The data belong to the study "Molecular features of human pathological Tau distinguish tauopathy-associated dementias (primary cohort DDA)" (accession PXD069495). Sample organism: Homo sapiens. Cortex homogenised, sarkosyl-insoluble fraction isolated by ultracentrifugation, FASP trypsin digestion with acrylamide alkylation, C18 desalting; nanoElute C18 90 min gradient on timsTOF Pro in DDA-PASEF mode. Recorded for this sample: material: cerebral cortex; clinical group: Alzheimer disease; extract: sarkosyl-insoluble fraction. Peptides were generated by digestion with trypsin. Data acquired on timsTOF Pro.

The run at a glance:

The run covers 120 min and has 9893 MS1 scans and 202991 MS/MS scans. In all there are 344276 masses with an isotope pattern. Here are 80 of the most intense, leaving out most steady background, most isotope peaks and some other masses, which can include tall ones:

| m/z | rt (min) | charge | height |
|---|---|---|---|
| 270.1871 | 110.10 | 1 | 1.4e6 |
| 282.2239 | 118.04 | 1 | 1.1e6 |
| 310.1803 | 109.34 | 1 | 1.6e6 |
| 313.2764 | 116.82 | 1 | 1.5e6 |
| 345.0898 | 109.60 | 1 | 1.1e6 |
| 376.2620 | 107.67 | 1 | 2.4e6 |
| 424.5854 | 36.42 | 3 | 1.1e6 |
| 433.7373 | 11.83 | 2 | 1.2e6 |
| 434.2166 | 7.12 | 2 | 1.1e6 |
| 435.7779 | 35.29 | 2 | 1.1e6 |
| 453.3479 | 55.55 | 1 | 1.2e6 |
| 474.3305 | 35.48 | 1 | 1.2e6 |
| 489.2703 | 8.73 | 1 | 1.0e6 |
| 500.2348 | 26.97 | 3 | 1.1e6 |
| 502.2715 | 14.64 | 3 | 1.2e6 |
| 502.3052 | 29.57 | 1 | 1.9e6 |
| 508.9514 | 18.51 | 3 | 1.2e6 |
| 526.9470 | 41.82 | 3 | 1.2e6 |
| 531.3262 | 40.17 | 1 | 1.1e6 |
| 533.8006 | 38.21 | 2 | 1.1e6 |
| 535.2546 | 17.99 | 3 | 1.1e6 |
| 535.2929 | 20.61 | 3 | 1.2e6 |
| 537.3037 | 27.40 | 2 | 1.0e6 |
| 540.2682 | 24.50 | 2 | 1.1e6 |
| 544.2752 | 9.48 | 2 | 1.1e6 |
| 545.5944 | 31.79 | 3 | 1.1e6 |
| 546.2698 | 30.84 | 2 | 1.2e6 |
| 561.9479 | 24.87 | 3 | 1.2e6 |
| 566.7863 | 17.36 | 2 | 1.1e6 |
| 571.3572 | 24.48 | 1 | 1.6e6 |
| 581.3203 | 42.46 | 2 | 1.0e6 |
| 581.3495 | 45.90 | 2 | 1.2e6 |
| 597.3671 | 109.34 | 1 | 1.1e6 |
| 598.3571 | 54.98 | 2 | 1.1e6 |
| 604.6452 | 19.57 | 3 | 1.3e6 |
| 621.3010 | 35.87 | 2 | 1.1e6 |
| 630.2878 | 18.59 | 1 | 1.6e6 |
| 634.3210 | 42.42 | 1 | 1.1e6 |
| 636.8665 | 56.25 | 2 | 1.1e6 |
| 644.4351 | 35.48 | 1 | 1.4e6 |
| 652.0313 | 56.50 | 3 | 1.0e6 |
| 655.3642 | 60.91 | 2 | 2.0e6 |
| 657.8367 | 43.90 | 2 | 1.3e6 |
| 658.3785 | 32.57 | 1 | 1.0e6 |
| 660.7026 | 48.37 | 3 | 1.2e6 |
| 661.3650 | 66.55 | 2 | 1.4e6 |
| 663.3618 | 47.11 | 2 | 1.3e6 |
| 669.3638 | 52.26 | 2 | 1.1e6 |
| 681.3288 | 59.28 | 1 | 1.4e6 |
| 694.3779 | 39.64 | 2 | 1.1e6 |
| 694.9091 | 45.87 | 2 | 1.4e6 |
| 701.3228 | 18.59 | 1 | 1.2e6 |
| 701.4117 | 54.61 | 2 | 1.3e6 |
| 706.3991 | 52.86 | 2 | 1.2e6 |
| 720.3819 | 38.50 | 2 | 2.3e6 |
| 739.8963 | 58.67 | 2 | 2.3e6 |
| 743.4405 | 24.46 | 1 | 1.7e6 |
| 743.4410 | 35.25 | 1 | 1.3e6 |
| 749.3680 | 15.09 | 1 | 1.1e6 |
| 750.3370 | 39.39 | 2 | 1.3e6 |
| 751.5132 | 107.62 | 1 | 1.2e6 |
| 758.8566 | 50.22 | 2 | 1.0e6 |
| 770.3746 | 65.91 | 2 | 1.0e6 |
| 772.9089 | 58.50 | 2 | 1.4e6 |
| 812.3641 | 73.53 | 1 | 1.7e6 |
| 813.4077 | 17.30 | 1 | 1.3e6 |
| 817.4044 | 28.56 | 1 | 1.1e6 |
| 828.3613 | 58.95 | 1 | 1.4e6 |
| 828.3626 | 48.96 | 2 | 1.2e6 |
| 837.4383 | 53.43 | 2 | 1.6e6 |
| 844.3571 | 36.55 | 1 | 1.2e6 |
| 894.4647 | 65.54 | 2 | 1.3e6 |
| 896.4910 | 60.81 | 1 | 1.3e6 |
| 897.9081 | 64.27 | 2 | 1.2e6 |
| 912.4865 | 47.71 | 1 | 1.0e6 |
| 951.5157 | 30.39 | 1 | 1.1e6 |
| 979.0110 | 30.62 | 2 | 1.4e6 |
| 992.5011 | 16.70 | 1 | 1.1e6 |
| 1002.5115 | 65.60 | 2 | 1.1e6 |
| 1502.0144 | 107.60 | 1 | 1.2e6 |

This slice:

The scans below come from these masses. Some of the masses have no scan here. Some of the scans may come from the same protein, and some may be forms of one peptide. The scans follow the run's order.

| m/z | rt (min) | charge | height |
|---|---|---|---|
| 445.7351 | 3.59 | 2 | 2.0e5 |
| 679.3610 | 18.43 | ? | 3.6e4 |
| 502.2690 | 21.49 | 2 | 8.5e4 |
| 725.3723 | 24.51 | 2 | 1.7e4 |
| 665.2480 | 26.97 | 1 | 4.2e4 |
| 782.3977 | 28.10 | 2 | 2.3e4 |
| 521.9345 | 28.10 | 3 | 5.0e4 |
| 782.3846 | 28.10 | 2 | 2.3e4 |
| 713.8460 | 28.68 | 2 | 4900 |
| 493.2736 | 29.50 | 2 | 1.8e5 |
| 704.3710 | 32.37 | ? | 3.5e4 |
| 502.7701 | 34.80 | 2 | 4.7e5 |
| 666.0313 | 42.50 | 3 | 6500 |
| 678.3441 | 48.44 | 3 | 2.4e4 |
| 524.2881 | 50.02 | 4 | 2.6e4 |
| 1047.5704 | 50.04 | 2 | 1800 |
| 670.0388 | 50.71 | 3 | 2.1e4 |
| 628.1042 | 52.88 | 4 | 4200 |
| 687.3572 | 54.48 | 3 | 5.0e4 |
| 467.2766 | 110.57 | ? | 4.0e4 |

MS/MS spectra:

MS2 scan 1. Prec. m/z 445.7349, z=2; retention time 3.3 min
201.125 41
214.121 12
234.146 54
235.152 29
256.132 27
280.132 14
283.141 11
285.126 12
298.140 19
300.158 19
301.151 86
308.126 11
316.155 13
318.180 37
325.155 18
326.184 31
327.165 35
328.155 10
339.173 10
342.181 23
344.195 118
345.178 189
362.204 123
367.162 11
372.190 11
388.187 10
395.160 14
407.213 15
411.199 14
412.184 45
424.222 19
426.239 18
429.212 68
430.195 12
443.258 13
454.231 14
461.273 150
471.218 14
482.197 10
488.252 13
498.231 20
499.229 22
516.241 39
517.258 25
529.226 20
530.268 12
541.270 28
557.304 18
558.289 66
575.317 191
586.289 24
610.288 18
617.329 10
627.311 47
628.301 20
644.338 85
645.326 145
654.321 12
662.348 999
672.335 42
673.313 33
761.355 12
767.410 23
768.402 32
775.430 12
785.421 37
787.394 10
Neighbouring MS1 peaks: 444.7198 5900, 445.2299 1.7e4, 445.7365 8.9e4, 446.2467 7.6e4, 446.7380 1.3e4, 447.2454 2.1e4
Match: DLSNVQSK, 99%
Labelled peaks: a_2 at 201.125; NV internal at 214.121; y_2 at 234.146; SNV-H2O internal at 283.141; b_3-H2O at 298.140; SNV internal at 301.151; b_3 at 316.155; NVQ internal at 342.181; y_3-H2O at 344.195; y_3-NH3 at 345.178; y_3 at 362.204; b_4-H2O at 412.184; SNVQ internal at 429.212; b_4 at 430.195; y_4-H2O at 443.258; y_4 at 461.273; y_5-H2O at 557.304; y_5-NH3 at 558.289; y_5 at 575.317; y_6-H2O at 644.338; y_6-NH3 at 645.326; y_6 at 662.348; y_7 at 775.430

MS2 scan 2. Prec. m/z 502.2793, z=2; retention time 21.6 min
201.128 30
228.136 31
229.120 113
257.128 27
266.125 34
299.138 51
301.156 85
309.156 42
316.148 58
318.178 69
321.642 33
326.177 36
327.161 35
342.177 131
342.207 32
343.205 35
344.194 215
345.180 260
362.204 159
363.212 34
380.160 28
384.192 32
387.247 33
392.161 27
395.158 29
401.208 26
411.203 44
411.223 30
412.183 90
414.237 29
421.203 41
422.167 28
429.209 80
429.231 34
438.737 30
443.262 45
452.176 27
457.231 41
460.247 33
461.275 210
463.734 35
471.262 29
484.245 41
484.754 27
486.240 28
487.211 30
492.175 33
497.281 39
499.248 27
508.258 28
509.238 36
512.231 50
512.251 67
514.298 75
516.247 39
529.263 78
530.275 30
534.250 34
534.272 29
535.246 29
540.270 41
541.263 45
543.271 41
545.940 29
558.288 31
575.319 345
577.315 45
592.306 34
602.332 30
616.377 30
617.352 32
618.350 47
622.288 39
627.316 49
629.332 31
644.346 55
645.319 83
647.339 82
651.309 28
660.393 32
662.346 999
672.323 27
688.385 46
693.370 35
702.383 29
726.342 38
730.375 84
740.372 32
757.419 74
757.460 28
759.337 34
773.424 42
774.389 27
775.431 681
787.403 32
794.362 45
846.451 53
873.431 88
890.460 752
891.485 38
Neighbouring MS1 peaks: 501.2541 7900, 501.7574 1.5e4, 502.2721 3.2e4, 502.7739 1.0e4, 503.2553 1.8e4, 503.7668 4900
Compared with scan 1, the neutral mass is about 113.09 Da heavier. Recurring here: scan 1's y_3, y_4, y_5, y_6 and y_7. Shifted by that mass: scan 1's b_4 to 543.271 (b_5 here).
Match: LDLSNVQSK, 99%
Labelled peaks: VQ internal at 228.136; b_2 at 229.120; DLS internal at 316.148; NVQ internal at 342.177; b_3 at 342.207; y_3-H2O at 344.194; y_3-NH3 at 345.180; y_3 at 362.204; b_4-H2O at 411.223; LSNV internal at 414.237; SNVQ internal at 429.209; b_4 at 429.231; y_4-H2O at 443.262; y_4 at 461.275; b_5 at 543.271; y_5-NH3 at 558.288; y_5 at 575.319; y_6-H2O at 644.346; y_6-NH3 at 645.319; y_6 at 662.346; y_7-H2O at 757.419; y_7 at 775.431; y_8-NH3 at 873.431; y_8 at 890.460

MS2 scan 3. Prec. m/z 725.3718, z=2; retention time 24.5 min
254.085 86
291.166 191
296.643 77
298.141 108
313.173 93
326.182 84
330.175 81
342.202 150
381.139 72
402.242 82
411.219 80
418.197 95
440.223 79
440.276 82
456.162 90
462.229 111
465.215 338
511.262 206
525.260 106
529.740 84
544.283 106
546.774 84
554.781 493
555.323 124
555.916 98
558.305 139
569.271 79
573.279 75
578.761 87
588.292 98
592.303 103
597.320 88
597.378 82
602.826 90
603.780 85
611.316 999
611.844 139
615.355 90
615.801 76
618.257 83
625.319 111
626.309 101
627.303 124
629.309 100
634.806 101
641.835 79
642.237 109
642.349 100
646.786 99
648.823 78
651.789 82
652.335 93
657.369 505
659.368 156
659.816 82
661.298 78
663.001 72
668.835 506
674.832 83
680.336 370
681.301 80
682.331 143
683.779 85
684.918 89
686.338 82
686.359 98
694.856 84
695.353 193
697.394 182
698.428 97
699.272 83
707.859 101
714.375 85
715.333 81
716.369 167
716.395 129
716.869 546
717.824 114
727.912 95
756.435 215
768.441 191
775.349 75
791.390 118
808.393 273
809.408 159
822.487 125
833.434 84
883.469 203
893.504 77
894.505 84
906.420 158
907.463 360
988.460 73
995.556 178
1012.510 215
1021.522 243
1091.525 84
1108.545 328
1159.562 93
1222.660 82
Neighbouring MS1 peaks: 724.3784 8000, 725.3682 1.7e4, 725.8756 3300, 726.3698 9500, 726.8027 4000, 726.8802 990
Relative to scan 2, the neutral mass is about 446.19 Da heavier. Shared peaks include that scan's b_3. Moved by the same mass: scan 2's y_3 to 808.393 (y_7 here), y_4 to 907.463 (y_8 here), y_5 to 1021.522 (y_9 here), y_6 to 1108.545 (y_10 here).
Match: LDLSNVQSKC[Propionamide]GSK, 99%
Labelled peaks: y_3 at 291.166; b_3 at 342.202; b_4-H2O at 411.219; y_4 at 465.215; y_9^2 at 511.262; b_5-H2O at 525.260; y_10^2 at 554.781; y_11^2 at 611.316; b_6-NH3 at 625.319; b_6 at 642.349; y_12-H2O^2 at 659.816; y_12^2 at 668.835; y_6 at 680.336; precursor-H2O^2 at 716.369; precursor-NH3^2 at 716.869; y_7 at 808.393; y_8 at 907.463; y_9 at 1021.522; y_10-NH3 at 1091.525; y_10 at 1108.545; b_10 at 1159.562

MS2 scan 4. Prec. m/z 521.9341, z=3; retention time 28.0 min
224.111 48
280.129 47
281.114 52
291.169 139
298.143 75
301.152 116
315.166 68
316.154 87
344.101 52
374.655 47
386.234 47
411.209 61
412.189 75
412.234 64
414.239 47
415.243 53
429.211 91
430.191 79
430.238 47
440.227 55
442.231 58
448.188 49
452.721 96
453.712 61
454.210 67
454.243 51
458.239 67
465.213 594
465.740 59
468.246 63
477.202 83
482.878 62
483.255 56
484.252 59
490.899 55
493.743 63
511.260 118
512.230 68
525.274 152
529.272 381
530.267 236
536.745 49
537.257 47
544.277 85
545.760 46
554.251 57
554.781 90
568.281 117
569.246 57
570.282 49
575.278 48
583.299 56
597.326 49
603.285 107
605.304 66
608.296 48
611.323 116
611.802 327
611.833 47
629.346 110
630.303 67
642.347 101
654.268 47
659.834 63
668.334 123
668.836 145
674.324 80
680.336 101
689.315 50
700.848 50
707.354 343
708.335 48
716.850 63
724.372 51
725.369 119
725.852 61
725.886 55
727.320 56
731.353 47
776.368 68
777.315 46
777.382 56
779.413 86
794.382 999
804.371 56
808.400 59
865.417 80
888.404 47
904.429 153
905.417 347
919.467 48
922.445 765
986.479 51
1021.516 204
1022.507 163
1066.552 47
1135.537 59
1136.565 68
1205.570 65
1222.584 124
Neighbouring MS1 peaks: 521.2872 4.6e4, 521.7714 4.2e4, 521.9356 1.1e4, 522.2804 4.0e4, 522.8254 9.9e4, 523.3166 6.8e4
Against scan 3, this peptide measures about 114.05 Da heavier. The peaks in common include scan 3's b_6, y_3 and y_4. Moved by the same mass, divided by the ion's charge: that scan's y_6 to 794.382, y_7 to 922.445, y_8 to 1021.516, y_9^2 to 568.281, y_10 to 1222.584.
Match: LDLSNVQSK[GG]C[Propionamide]GSK, 85%; alternatively anything else, 15%
Labelled peaks: y_3 at 291.169; SNV internal at 301.152; LSN internal at 315.166; LSNV internal at 414.239; SNVQ internal at 429.211; DLSN internal at 430.191; QSK[GG]-H2O internal at 440.227; y_4-NH3 at 448.188; y_7-H2O^2 at 452.721; QSK[GG] internal at 458.239; y_4 at 465.213; y_8^2 at 511.260; b_5-H2O at 525.274; y_9^2 at 568.281; y_10-NH3^2 at 603.285; y_10^2 at 611.802; b_6 at 642.347; y_11-NH3^2 at 659.834; y_11^2 at 668.334; y_11^2 isotope at 668.836; y_5 at 707.354; y_12-H2O^2 at 716.850; y_12^2 at 725.852; y_6-H2O at 776.368; y_6 at 794.382; y_7-H2O at 904.429; y_7-NH3 at 905.417; y_7 at 922.445; y_8 at 1021.516; y_10-NH3 at 1205.570; y_10 at 1222.584

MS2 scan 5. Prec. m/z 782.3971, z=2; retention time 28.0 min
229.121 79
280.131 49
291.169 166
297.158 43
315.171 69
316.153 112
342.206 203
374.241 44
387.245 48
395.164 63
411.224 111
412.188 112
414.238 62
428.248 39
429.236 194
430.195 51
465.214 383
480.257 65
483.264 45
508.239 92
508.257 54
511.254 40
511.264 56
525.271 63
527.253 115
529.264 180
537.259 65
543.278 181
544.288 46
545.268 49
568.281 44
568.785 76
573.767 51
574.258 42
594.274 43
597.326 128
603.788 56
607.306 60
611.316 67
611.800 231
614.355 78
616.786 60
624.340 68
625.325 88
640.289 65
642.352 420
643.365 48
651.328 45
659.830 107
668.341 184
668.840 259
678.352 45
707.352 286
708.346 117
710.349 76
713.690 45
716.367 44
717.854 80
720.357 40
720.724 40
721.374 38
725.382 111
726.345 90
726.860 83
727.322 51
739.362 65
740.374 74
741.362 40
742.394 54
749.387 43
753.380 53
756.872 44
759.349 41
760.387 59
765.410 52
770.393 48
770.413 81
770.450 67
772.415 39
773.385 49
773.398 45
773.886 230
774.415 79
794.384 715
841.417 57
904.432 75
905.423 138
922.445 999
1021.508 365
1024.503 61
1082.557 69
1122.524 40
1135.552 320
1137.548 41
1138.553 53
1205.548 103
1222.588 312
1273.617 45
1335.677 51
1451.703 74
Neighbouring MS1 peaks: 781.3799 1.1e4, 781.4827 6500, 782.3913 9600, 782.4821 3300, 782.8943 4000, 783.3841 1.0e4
The same neutral mass as scan 4, in a different charge state and at about the same time. Recurring here: scan 4's y_6, y_7, y_8, y_8^2, y_9^2, y_10, y_10^2 and y_11^2.
Match: LDLSNVQSK[GG]C[Propionamide]GSK, 90%
Labelled peaks: b_2 at 229.121; y_3 at 291.169; DLS internal at 316.153; b_3 at 342.206; b_4-H2O at 411.224; LSNV internal at 414.238; b_4 at 429.236; DLSN internal at 430.195; y_4 at 465.214; y_8^2 at 511.254; b_5-H2O at 525.271; b_5 at 543.278; y_9^2 at 568.281; y_10^2 at 611.800; a_6 at 614.355; b_6-H2O at 624.340; b_6-NH3 at 625.325; b_6 at 642.352; y_11-NH3^2 at 659.830; y_11^2 at 668.341; y_11^2 isotope at 668.840; y_5 at 707.352; b_7-NH3 at 753.380; b_7 at 770.413; precursor-H2O^2 at 773.385; precursor-NH3^2 at 773.886; y_6 at 794.384; y_7-H2O at 904.432; y_7-NH3 at 905.423; y_7 at 922.445; y_8 at 1021.508; b_9-NH3 at 1082.557; y_9 at 1135.552; y_10-NH3 at 1205.548; y_10 at 1222.588; b_10 at 1273.617; y_11 at 1335.677

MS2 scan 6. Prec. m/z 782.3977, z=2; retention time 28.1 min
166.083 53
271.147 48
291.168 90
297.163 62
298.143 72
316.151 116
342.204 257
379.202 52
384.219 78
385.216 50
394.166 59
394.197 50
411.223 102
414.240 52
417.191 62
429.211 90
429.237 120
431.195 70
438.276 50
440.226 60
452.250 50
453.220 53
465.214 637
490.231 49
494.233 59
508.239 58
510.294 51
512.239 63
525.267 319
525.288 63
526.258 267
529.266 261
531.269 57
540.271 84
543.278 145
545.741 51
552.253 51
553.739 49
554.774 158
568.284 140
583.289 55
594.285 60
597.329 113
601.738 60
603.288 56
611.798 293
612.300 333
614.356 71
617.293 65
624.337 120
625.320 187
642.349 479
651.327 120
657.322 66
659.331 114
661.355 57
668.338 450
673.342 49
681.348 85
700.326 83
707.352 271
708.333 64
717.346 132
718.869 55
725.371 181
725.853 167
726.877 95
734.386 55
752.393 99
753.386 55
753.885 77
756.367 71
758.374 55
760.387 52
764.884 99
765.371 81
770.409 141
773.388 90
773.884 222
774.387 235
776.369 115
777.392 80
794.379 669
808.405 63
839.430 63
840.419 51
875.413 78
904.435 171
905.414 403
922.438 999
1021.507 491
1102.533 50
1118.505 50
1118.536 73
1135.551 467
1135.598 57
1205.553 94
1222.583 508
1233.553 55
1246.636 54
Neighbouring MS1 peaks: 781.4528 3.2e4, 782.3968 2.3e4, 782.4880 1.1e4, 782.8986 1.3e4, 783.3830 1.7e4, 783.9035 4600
Same neutral mass as scan 4, in a different charge state and at about the same time. Shared peaks include that scan's y_6, y_7, y_8, y_9^2, y_10, y_10^2, y_11^2 and y_12^2.
Match: LDLSNVQSK[GG]C[Propionamide]GSK, 80%; alternatively anything else, 20%
Labelled peaks: y_3 at 291.168; DLS-H2O internal at 298.143; DLS internal at 316.151; b_3 at 342.204; b_4-H2O at 411.223; K[GG]C[Propionamide] internal at 417.191; SNVQ internal at 429.211; b_4 at 429.237; y_7-NH3^2 at 453.220; y_4 at 465.214; b_5-H2O at 525.267; b_5-NH3 at 526.258; b_5 at 543.278; y_9^2 at 568.284; y_10-NH3^2 at 603.288; y_10^2 at 611.798; y_10^2 isotope at 612.300; a_6 at 614.356; b_6-H2O at 624.337; b_6-NH3 at 625.320; b_6 at 642.349; b_11-NH3^2 at 657.322; y_11-H2O^2 at 659.331; y_11^2 at 668.338; b_12-H2O^2 at 700.326; y_5 at 707.352; y_12-NH3^2 at 717.346; y_12^2 at 725.853; b_7-H2O at 752.393; b_7-NH3 at 753.386; b_7 at 770.409; precursor-H2O^2 at 773.388; precursor-NH3^2 at 773.884; precursor-NH3^2 isotope at 774.387; y_6-H2O at 776.369; y_6 at 794.379; b_8-H2O at 839.430; b_8-NH3 at 840.419; y_7-H2O at 904.435; y_7-NH3 at 905.414; y_7 at 922.438; y_8 at 1021.507; y_9-NH3 at 1118.536; y_9 at 1135.551; y_10-NH3 at 1205.553; y_10 at 1222.583

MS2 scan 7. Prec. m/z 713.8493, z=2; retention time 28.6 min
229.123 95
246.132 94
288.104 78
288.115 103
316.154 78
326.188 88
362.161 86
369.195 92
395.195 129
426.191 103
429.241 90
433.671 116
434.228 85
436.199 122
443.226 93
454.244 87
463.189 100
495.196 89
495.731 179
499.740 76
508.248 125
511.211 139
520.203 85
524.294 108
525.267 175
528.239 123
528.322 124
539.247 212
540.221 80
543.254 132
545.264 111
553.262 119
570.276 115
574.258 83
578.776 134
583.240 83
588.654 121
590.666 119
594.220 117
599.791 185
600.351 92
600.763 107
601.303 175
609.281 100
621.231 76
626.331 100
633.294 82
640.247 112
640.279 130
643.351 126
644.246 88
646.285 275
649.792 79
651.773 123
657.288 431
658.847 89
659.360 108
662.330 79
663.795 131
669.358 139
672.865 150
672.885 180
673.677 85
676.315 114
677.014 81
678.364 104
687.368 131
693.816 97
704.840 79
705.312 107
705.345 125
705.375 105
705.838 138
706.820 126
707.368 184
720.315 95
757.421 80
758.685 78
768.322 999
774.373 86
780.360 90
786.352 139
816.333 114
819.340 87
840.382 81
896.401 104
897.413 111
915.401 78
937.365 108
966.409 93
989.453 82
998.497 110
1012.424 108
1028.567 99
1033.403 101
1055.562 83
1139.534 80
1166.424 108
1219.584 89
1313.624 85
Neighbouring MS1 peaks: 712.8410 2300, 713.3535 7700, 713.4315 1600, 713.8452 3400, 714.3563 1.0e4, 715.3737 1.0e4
Match: LDLSNVQSKC[Trioxidation]GSK, 35%; alternatively anything else, 65%
Labelled peaks: b_2 at 229.123; DLS internal at 316.154; b_4 at 429.241; QSKC[Trioxidation] internal at 495.196; y_9^2 at 499.740; b_5-H2O at 525.267; y_10^2 at 543.254; y_11^2 at 599.791; y_6-NH3 at 640.279; y_6 at 657.288; precursor-H2O^2 at 704.840; precursor-NH3^2 at 705.345; y_7-NH3 at 768.322; y_12 at 1313.624

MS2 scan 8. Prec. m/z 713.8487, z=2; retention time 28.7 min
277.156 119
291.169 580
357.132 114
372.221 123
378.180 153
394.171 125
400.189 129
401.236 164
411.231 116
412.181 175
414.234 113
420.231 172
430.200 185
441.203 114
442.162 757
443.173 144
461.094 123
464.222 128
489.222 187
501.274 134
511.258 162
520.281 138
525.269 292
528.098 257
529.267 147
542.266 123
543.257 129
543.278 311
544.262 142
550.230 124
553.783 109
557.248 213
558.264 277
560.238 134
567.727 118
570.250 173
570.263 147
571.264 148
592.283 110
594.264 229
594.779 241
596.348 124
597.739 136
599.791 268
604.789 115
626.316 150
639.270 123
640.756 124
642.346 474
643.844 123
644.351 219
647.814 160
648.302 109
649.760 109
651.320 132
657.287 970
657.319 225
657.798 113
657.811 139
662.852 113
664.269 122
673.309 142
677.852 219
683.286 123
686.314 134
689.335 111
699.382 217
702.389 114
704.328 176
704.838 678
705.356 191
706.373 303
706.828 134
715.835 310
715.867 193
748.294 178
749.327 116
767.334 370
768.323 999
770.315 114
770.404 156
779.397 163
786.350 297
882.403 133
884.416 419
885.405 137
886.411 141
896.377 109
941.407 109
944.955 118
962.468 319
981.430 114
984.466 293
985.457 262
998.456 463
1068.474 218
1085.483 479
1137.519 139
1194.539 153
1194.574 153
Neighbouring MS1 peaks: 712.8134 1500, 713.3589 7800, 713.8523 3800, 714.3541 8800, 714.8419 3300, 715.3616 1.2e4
Against scan 3, this peptide measures about 23.05 Da lighter. Shared peaks include scan 3's b_6 and y_3. Shifted by that mass: that scan's y_4 to 442.162, y_6 to 657.287, y_8 to 884.416, y_9 to 998.456, y_10 to 1085.483.
Match: LDLSNVQSKC[Trioxidation]GSK, 85%; alternatively anything else, 15%
Labelled peaks: y_3 at 291.169; LSNV internal at 414.234; y_4 at 442.162; b_5-H2O at 525.269; b_5 at 543.278; y_5 at 570.250; y_11^2 at 599.791; y_6-H2O at 639.270; b_6 at 642.346; y_12-H2O^2 at 648.302; y_6 at 657.287; precursor-H2O^2 at 704.838; y_7-H2O at 767.334; y_7-NH3 at 768.323; b_7 at 770.404; y_8 at 884.416; y_9-NH3 at 981.430; y_9 at 998.456; y_10-NH3 at 1068.474; y_10 at 1085.483

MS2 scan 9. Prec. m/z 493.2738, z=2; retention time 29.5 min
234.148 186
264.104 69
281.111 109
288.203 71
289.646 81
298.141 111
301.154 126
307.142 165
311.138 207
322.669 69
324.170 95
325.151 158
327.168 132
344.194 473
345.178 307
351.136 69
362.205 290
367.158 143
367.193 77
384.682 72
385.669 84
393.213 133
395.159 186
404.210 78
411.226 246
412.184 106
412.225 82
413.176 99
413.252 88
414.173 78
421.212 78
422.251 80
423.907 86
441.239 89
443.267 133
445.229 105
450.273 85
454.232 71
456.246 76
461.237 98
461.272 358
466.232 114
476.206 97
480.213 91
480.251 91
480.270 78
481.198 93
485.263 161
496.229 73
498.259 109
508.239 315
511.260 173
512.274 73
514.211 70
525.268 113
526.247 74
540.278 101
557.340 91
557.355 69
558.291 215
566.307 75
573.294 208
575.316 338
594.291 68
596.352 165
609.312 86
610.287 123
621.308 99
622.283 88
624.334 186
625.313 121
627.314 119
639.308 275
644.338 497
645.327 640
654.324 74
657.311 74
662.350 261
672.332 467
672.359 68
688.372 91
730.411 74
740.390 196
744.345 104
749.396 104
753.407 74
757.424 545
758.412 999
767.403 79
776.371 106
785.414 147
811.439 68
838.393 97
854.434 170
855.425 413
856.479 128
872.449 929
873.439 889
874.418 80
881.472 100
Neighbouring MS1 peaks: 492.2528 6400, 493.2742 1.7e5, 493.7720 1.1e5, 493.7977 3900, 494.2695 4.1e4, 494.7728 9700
Compared with scan 2, this peptide measures about 18.01 Da lighter. The peaks in common include scan 2's y_3, y_4 and y_5. Moved by the same mass: scan 2's b_4 to 411.226, b_5 to 525.268, y_6 to 644.338, y_7 to 757.424, y_8 to 872.449.
Match: LDLS[Dehydrated]NVQSK, 90%
Labelled peaks: y_2 at 234.148; DLS[Dehydrated] internal at 298.141; y_6^2 at 322.669; y_3-H2O at 344.194; y_3-NH3 at 345.178; y_3 at 362.205; b_4-H2O at 393.213; b_4 at 411.226; DLS[Dehydrated]N internal at 412.184; y_4-H2O at 443.267; y_4 at 461.272; b_5-NH3 at 508.239; b_5 at 525.268; y_5-NH3 at 558.291; y_5 at 575.316; b_6 at 624.334; y_6-NH3 at 627.314; y_6 at 644.338; y_7-NH3 at 740.390; y_7 at 757.424; y_8-H2O at 854.434; y_8-NH3 at 855.425; y_8 at 872.449

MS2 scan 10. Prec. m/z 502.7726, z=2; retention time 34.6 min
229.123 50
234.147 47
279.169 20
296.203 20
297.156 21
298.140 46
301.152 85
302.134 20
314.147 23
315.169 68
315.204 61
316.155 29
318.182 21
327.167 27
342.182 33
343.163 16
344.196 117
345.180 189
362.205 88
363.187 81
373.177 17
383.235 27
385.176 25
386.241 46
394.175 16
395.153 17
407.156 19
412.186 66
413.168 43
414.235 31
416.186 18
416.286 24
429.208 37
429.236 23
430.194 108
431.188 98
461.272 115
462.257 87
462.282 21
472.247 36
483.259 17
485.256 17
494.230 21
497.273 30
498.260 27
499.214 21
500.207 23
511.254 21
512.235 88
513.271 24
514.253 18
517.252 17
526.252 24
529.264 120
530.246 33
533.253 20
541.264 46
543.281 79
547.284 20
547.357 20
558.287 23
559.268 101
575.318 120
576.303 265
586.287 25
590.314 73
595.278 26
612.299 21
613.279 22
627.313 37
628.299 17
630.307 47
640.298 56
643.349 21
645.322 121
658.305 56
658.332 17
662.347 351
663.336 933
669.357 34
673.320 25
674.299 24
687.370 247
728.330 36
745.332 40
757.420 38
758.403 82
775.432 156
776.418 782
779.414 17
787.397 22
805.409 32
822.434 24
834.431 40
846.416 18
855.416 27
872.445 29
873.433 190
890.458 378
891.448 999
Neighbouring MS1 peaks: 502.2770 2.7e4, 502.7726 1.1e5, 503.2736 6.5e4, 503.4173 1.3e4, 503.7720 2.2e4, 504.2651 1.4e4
Match: LDLSNVQSK as its M+1 isotope, 45%; alternatively LDLSN[Deamidated]VQSK, 40%; alternatively anything else, 15%
Labelled peaks (best match): b_2 at 229.123; y_2 at 234.147; LSN-H2O internal at 297.156; SNV internal at 301.152; LSN internal at 315.169; y_3-H2O at 344.196; y_3-NH3 at 345.180; y_3 at 362.205; LSNV internal at 414.235; SNVQ internal at 429.208; b_4 at 429.236; DLSN internal at 430.194; y_4 at 461.272; b_5-NH3 at 526.252; b_5 at 543.281; y_5-NH3 at 558.287; y_5 at 575.318; y_6-NH3 at 645.322; y_6 at 662.347; y_7-H2O at 757.420; y_7-NH3 at 758.403; y_7 at 775.432; y_8-H2O at 872.445; y_8-NH3 at 873.433; y_8 at 890.458

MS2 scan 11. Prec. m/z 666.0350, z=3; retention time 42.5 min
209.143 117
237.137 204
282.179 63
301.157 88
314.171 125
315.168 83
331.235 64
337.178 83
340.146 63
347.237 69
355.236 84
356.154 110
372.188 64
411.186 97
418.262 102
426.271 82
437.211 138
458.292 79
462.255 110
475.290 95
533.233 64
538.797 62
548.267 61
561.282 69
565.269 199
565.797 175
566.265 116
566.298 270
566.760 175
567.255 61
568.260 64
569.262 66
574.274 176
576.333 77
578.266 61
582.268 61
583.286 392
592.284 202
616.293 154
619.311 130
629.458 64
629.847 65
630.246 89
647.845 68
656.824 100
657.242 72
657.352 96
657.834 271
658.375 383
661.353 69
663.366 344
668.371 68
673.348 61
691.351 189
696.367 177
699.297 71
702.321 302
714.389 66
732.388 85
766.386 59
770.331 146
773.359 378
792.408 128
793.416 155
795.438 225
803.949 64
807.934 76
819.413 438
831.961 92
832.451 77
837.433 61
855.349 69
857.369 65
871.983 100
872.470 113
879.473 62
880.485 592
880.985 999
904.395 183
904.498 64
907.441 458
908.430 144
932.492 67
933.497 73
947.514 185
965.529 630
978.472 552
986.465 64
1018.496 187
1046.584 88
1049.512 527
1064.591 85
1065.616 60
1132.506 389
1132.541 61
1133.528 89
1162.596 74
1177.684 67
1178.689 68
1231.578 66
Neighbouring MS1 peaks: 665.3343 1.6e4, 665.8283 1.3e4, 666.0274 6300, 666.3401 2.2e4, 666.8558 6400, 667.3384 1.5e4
Match: none found

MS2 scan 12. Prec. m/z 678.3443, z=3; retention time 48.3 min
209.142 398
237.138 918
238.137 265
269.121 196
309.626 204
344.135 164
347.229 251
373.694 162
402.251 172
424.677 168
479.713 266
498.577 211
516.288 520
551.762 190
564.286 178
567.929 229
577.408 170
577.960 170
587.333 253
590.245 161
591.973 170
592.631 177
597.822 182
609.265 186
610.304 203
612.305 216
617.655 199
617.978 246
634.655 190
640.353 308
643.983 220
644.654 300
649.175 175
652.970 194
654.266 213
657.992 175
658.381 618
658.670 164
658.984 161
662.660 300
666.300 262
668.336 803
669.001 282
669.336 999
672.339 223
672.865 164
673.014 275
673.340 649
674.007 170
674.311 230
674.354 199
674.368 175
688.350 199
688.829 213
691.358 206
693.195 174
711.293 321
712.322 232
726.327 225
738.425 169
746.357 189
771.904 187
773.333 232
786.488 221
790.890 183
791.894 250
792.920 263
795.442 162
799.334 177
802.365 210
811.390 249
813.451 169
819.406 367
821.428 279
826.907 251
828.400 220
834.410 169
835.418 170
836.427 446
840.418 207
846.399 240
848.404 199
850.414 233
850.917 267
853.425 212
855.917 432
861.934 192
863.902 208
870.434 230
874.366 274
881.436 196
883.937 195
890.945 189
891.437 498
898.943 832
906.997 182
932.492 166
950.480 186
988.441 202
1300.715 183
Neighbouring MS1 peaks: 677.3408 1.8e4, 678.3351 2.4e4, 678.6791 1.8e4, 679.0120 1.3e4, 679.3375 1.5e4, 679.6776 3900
Match: HVPGGGSVQIVYKPVDLSK and an iron(III) ion in place of three protons (+52.911 Da), position not fixed by the fragments, 90%
Labelled peaks: a_2 at 209.142; b_2 at 237.138; y_3 at 347.229; b_11^2 at 516.288; b_12^2 at 597.822; precursor-H2O^3 at 672.339; b_8-H2O at 673.340; b_8 at 691.358; y_6 at 711.293; b_9 at 819.406; y_16^2 at 850.414; y_16^2 isotope at 850.917; b_17-H2O^2 at 891.437; y_17^2 at 898.943; b_10 at 932.492

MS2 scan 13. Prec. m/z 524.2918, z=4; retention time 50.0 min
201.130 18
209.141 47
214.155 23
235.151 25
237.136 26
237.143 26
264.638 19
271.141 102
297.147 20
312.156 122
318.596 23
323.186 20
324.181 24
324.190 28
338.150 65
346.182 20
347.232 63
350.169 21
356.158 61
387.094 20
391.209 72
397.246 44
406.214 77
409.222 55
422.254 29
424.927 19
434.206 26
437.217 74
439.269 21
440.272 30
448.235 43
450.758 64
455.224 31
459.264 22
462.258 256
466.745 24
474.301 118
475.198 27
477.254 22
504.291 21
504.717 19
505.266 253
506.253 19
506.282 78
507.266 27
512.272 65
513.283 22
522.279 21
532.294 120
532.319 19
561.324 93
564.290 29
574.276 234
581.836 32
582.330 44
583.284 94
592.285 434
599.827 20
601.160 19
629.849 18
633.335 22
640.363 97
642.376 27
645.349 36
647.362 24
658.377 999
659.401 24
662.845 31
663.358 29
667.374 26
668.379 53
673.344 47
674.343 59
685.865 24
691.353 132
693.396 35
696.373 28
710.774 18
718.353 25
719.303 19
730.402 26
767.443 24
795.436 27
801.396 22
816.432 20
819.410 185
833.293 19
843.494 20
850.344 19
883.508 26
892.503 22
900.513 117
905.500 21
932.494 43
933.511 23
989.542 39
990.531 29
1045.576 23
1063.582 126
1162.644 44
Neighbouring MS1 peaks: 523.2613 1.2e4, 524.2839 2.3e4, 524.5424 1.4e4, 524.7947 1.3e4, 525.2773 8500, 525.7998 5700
Relative to scan 12, the neutral mass is about 61.13 Da heavier. Shared peaks include scan 12's b_2, b_8, b_9, b_10 and y_3.
Match: HVPGGGSVQIVYK[GG]PVDLSK, 90%
Labelled peaks: a_2 at 209.141; b_2 at 237.136; PVD internal at 312.156; b_8^2 at 346.182; y_3 at 347.232; PGGGS internal at 356.158; b_4 at 391.209; K[GG]PV internal at 439.269; b_5 at 448.235; y_7^2 at 450.758; PGGGSV internal at 455.224; y_4 at 462.258; b_10^2 at 466.745; PVDLS internal at 512.272; y_8^2 at 532.294; y_5 at 561.324; a_7 at 564.290; b_7-H2O at 574.276; y_9^2 at 581.836; b_7 at 592.285; y_10-NH3^2 at 629.849; y_6-H2O at 640.363; y_6 at 658.377; a_8 at 663.358; b_8-H2O at 673.344; b_8 at 691.353; y_11-H2O^2 at 693.396; y_13^2 at 795.436; b_9-H2O at 801.396; b_9 at 819.410; y_7 at 900.513; b_10 at 932.494; y_8-H2O at 1045.576; y_8 at 1063.582; y_9 at 1162.644

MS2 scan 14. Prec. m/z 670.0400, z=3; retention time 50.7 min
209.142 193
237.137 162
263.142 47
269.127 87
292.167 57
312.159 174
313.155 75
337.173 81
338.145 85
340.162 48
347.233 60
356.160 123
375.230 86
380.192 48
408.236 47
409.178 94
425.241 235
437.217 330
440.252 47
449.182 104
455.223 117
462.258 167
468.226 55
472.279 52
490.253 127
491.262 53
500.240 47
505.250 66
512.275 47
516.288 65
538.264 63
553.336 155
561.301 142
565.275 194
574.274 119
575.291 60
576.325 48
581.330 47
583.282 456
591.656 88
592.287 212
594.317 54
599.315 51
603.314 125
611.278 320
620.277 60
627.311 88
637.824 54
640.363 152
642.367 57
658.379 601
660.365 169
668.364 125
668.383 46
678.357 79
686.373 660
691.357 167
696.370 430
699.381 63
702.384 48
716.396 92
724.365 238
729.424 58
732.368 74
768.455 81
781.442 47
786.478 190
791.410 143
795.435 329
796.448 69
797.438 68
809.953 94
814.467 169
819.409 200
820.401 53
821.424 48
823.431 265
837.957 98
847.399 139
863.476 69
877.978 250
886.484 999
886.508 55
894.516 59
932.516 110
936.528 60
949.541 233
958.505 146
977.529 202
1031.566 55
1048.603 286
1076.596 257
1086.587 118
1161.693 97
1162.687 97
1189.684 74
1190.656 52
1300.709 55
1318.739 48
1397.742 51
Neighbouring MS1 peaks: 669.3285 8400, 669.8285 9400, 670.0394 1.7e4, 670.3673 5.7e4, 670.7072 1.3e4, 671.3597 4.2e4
Relative to scan 12, the neutral mass is about 24.91 Da lighter. The peaks in common include that scan's b_2, b_8, b_9 and b_11^2. Shifted by that mass, divided by the ion's charge: that scan's y_6 to 686.373, y_16^2 to 837.957, y_17^2 to 886.484.
Match: HVPGGGSVQIVYKPVDLS[Formyl]K, 85%; alternatively anything else, 15%
Labelled peaks: a_2 at 209.142; b_2 at 237.137; PGGG internal at 269.127; PVD internal at 312.159; b_8-H2O^2 at 337.173; y_3 at 375.230; PVDL internal at 425.241; KPVD internal at 440.252; PGGGSV internal at 455.223; y_4 at 490.253; b_6 at 505.250; b_11^2 at 516.288; b_7-H2O at 574.274; b_7 at 592.287; y_6-H2O at 668.364; y_6 at 686.373; b_8 at 691.357; y_7-H2O at 796.448; y_7-NH3 at 797.438; y_7 at 814.467; b_9 at 819.409; y_16^2 at 837.957; y_17-NH3^2 at 877.978; y_17^2 at 886.484; y_8 at 977.529; b_11 at 1031.566; y_9 at 1076.596; y_10 at 1189.684; y_11-NH3 at 1300.709

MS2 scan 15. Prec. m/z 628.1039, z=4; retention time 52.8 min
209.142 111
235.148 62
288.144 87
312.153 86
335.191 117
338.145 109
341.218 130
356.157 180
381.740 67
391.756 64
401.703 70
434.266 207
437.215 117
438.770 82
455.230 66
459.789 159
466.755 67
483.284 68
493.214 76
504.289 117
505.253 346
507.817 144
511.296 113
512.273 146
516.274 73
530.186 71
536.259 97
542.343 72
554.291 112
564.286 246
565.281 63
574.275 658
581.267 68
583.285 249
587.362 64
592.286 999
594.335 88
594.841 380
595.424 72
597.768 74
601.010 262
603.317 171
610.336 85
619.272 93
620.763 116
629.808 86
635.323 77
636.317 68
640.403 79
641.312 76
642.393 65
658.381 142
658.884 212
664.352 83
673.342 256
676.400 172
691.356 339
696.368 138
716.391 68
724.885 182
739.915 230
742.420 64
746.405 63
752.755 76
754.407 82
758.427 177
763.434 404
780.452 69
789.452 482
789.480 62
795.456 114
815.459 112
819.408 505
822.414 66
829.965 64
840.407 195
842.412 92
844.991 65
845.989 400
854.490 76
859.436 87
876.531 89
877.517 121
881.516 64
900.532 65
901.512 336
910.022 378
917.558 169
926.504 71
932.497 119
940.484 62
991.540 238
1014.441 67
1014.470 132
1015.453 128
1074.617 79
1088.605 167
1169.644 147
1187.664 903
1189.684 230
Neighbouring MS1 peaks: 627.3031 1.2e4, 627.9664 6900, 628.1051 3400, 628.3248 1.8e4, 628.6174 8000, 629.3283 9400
Against scan 13, the neutral mass is about 415.25 Da heavier. Shared peaks include scan 13's b_7, b_8, b_9, b_10 and b_10^2. Shifted by that mass, divided by the ion's charge: scan 13's y_7^2 to 658.381 (y_11^2 here), y_8^2 to 739.915 (y_12^2 here), y_9^2 to 789.452 (y_13^2 here).
Match: HVPGGGSVQIVYKPVDLSK[GG]VTSK, 90%
Labelled peaks: a_2 at 209.142; y_3 at 335.191; VQI internal at 341.218; PGGGS internal at 356.157; b_9-NH3^2 at 401.703; y_4 at 434.266; y_7^2 at 438.770; PGGGSV internal at 455.230; b_10^2 at 466.755; b_6 at 505.253; PVDLS internal at 512.273; a_7 at 564.286; b_7-H2O at 574.275; b_7 at 592.286; y_10^2 at 594.335; y_11^2 at 658.381; y_11^2 isotope at 658.884; b_8-H2O at 673.342; y_5 at 676.400; b_8 at 691.356; y_12^2 at 739.915; y_6-NH3 at 746.405; PVDLSK[GG] internal at 754.407; y_21^3 at 758.427; y_6 at 763.434; y_13-H2O^2 at 780.452; y_13^2 at 789.452; b_9 at 819.408; y_14^2 at 845.989; y_7 at 876.531; y_15-NH3^2 at 901.512; y_15^2 at 910.022; b_10 at 932.497; y_8 at 991.540; y_20^2 at 1088.605; y_10-H2O at 1169.644; y_10 at 1187.664

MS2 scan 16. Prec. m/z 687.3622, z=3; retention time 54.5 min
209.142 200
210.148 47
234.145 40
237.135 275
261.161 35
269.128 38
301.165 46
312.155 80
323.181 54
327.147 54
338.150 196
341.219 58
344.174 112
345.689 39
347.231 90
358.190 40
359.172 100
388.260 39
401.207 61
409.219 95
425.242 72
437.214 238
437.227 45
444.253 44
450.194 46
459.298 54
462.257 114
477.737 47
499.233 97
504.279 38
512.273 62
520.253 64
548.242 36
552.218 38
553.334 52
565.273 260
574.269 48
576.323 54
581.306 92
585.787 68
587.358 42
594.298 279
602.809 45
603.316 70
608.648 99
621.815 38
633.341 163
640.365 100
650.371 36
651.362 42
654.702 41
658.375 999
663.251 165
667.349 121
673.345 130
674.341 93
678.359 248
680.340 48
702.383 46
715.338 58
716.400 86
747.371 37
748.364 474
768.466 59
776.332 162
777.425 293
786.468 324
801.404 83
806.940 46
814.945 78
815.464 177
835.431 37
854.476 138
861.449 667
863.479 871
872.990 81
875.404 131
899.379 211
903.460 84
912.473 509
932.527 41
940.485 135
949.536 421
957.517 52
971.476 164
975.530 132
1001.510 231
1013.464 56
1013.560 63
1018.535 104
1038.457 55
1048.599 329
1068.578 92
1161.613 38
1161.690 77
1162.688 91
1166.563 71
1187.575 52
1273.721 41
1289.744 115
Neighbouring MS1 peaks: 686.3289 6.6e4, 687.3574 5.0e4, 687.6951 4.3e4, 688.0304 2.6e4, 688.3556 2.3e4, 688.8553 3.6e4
Relative to scan 12, this peptide measures about 27.05 Da heavier. Shared peaks include scan 12's b_2 and y_3. Moved by the same mass, divided by the ion's charge: that scan's y_17^2 to 912.473.
Match: HVPGGGS[Phospho]VQIVYKPVDLSK, 95%
Labelled peaks: a_2 at 209.142; y_2 at 234.145; b_2 at 237.135; PVD internal at 312.155; VQI internal at 341.219; y_3 at 347.231; b_9-H3PO4^2 at 401.207; PVDL internal at 425.242; b_9^2 at 450.194; y_4 at 462.257; QIVY internal at 504.279; PVDLS internal at 512.273; b_7-H3PO4 at 574.269; y_17^3 at 608.648; y_6-H2O at 640.365; precursor-H3PO4^3 at 654.702; y_6 at 658.375; b_8-H3PO4 at 673.345; y_7-H2O at 768.466; y_7 at 786.468; b_9-H3PO4 at 801.404; y_16-H3PO4^2 at 814.945; y_15^2 at 835.431; y_17-H3PO4^2 at 863.479; b_9 at 899.379; y_17-H2O^2 at 903.460; y_17^2 at 912.473; y_8 at 949.536; b_11-H3PO4 at 1013.560; y_9 at 1048.599; y_10 at 1161.690; y_10 isotope at 1162.688; y_11 at 1289.744

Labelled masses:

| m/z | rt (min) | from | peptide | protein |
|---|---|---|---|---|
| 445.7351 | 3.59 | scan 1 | DLSNVQSK | MAPT |
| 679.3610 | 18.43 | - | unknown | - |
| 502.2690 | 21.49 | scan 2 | LDLSNVQSK | MAPT |
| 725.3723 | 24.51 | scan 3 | LDLSNVQSKC[Propionamide]GSK | MAPT |
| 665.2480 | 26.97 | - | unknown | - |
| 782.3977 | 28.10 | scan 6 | LDLSNVQSK[GG]C[Propionamide]GSK (uncertain) | MAPT, if the peptide is right |
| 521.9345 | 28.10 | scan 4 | LDLSNVQSK[GG]C[Propionamide]GSK | MAPT |
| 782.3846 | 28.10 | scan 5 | LDLSNVQSK[GG]C[Propionamide]GSK | MAPT |
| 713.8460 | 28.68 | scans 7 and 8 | LDLSNVQSKC[Trioxidation]GSK | MAPT |
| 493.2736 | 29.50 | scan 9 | LDLS[Dehydrated]NVQSK | MAPT |
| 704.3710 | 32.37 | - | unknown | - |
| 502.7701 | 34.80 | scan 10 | LDLSNVQSK as its M+1 isotope (modification uncertain) | MAPT |
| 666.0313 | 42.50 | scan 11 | unknown | - |
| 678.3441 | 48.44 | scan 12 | HVPGGGSVQIVYKPVDLSK + an iron(III) ion in place of three protons (+52.911 Da) (site open) | MAPT |
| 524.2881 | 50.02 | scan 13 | HVPGGGSVQIVYK[GG]PVDLSK | MAPT |
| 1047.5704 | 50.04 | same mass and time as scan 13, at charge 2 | HVPGGGSVQIVYK[GG]PVDLSK | MAPT |
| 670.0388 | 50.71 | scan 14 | HVPGGGSVQIVYKPVDLS[Formyl]K | MAPT |
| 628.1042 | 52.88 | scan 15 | HVPGGGSVQIVYKPVDLSK[GG]VTSK | MAPT |
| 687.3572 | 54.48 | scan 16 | HVPGGGS[Phospho]VQIVYKPVDLSK | MAPT |
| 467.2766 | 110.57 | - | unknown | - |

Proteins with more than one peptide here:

- Scans 1, 2, 3, 4, 5, 8, 9, 10, 12, 13, 14, 15 and 16: 5 peptides of Microtubule-associated protein tau (MAPT, P10636). These scans cover residues 599-611 and 616-638 of its 758 residues. Scans 6 and 7 may belong here too.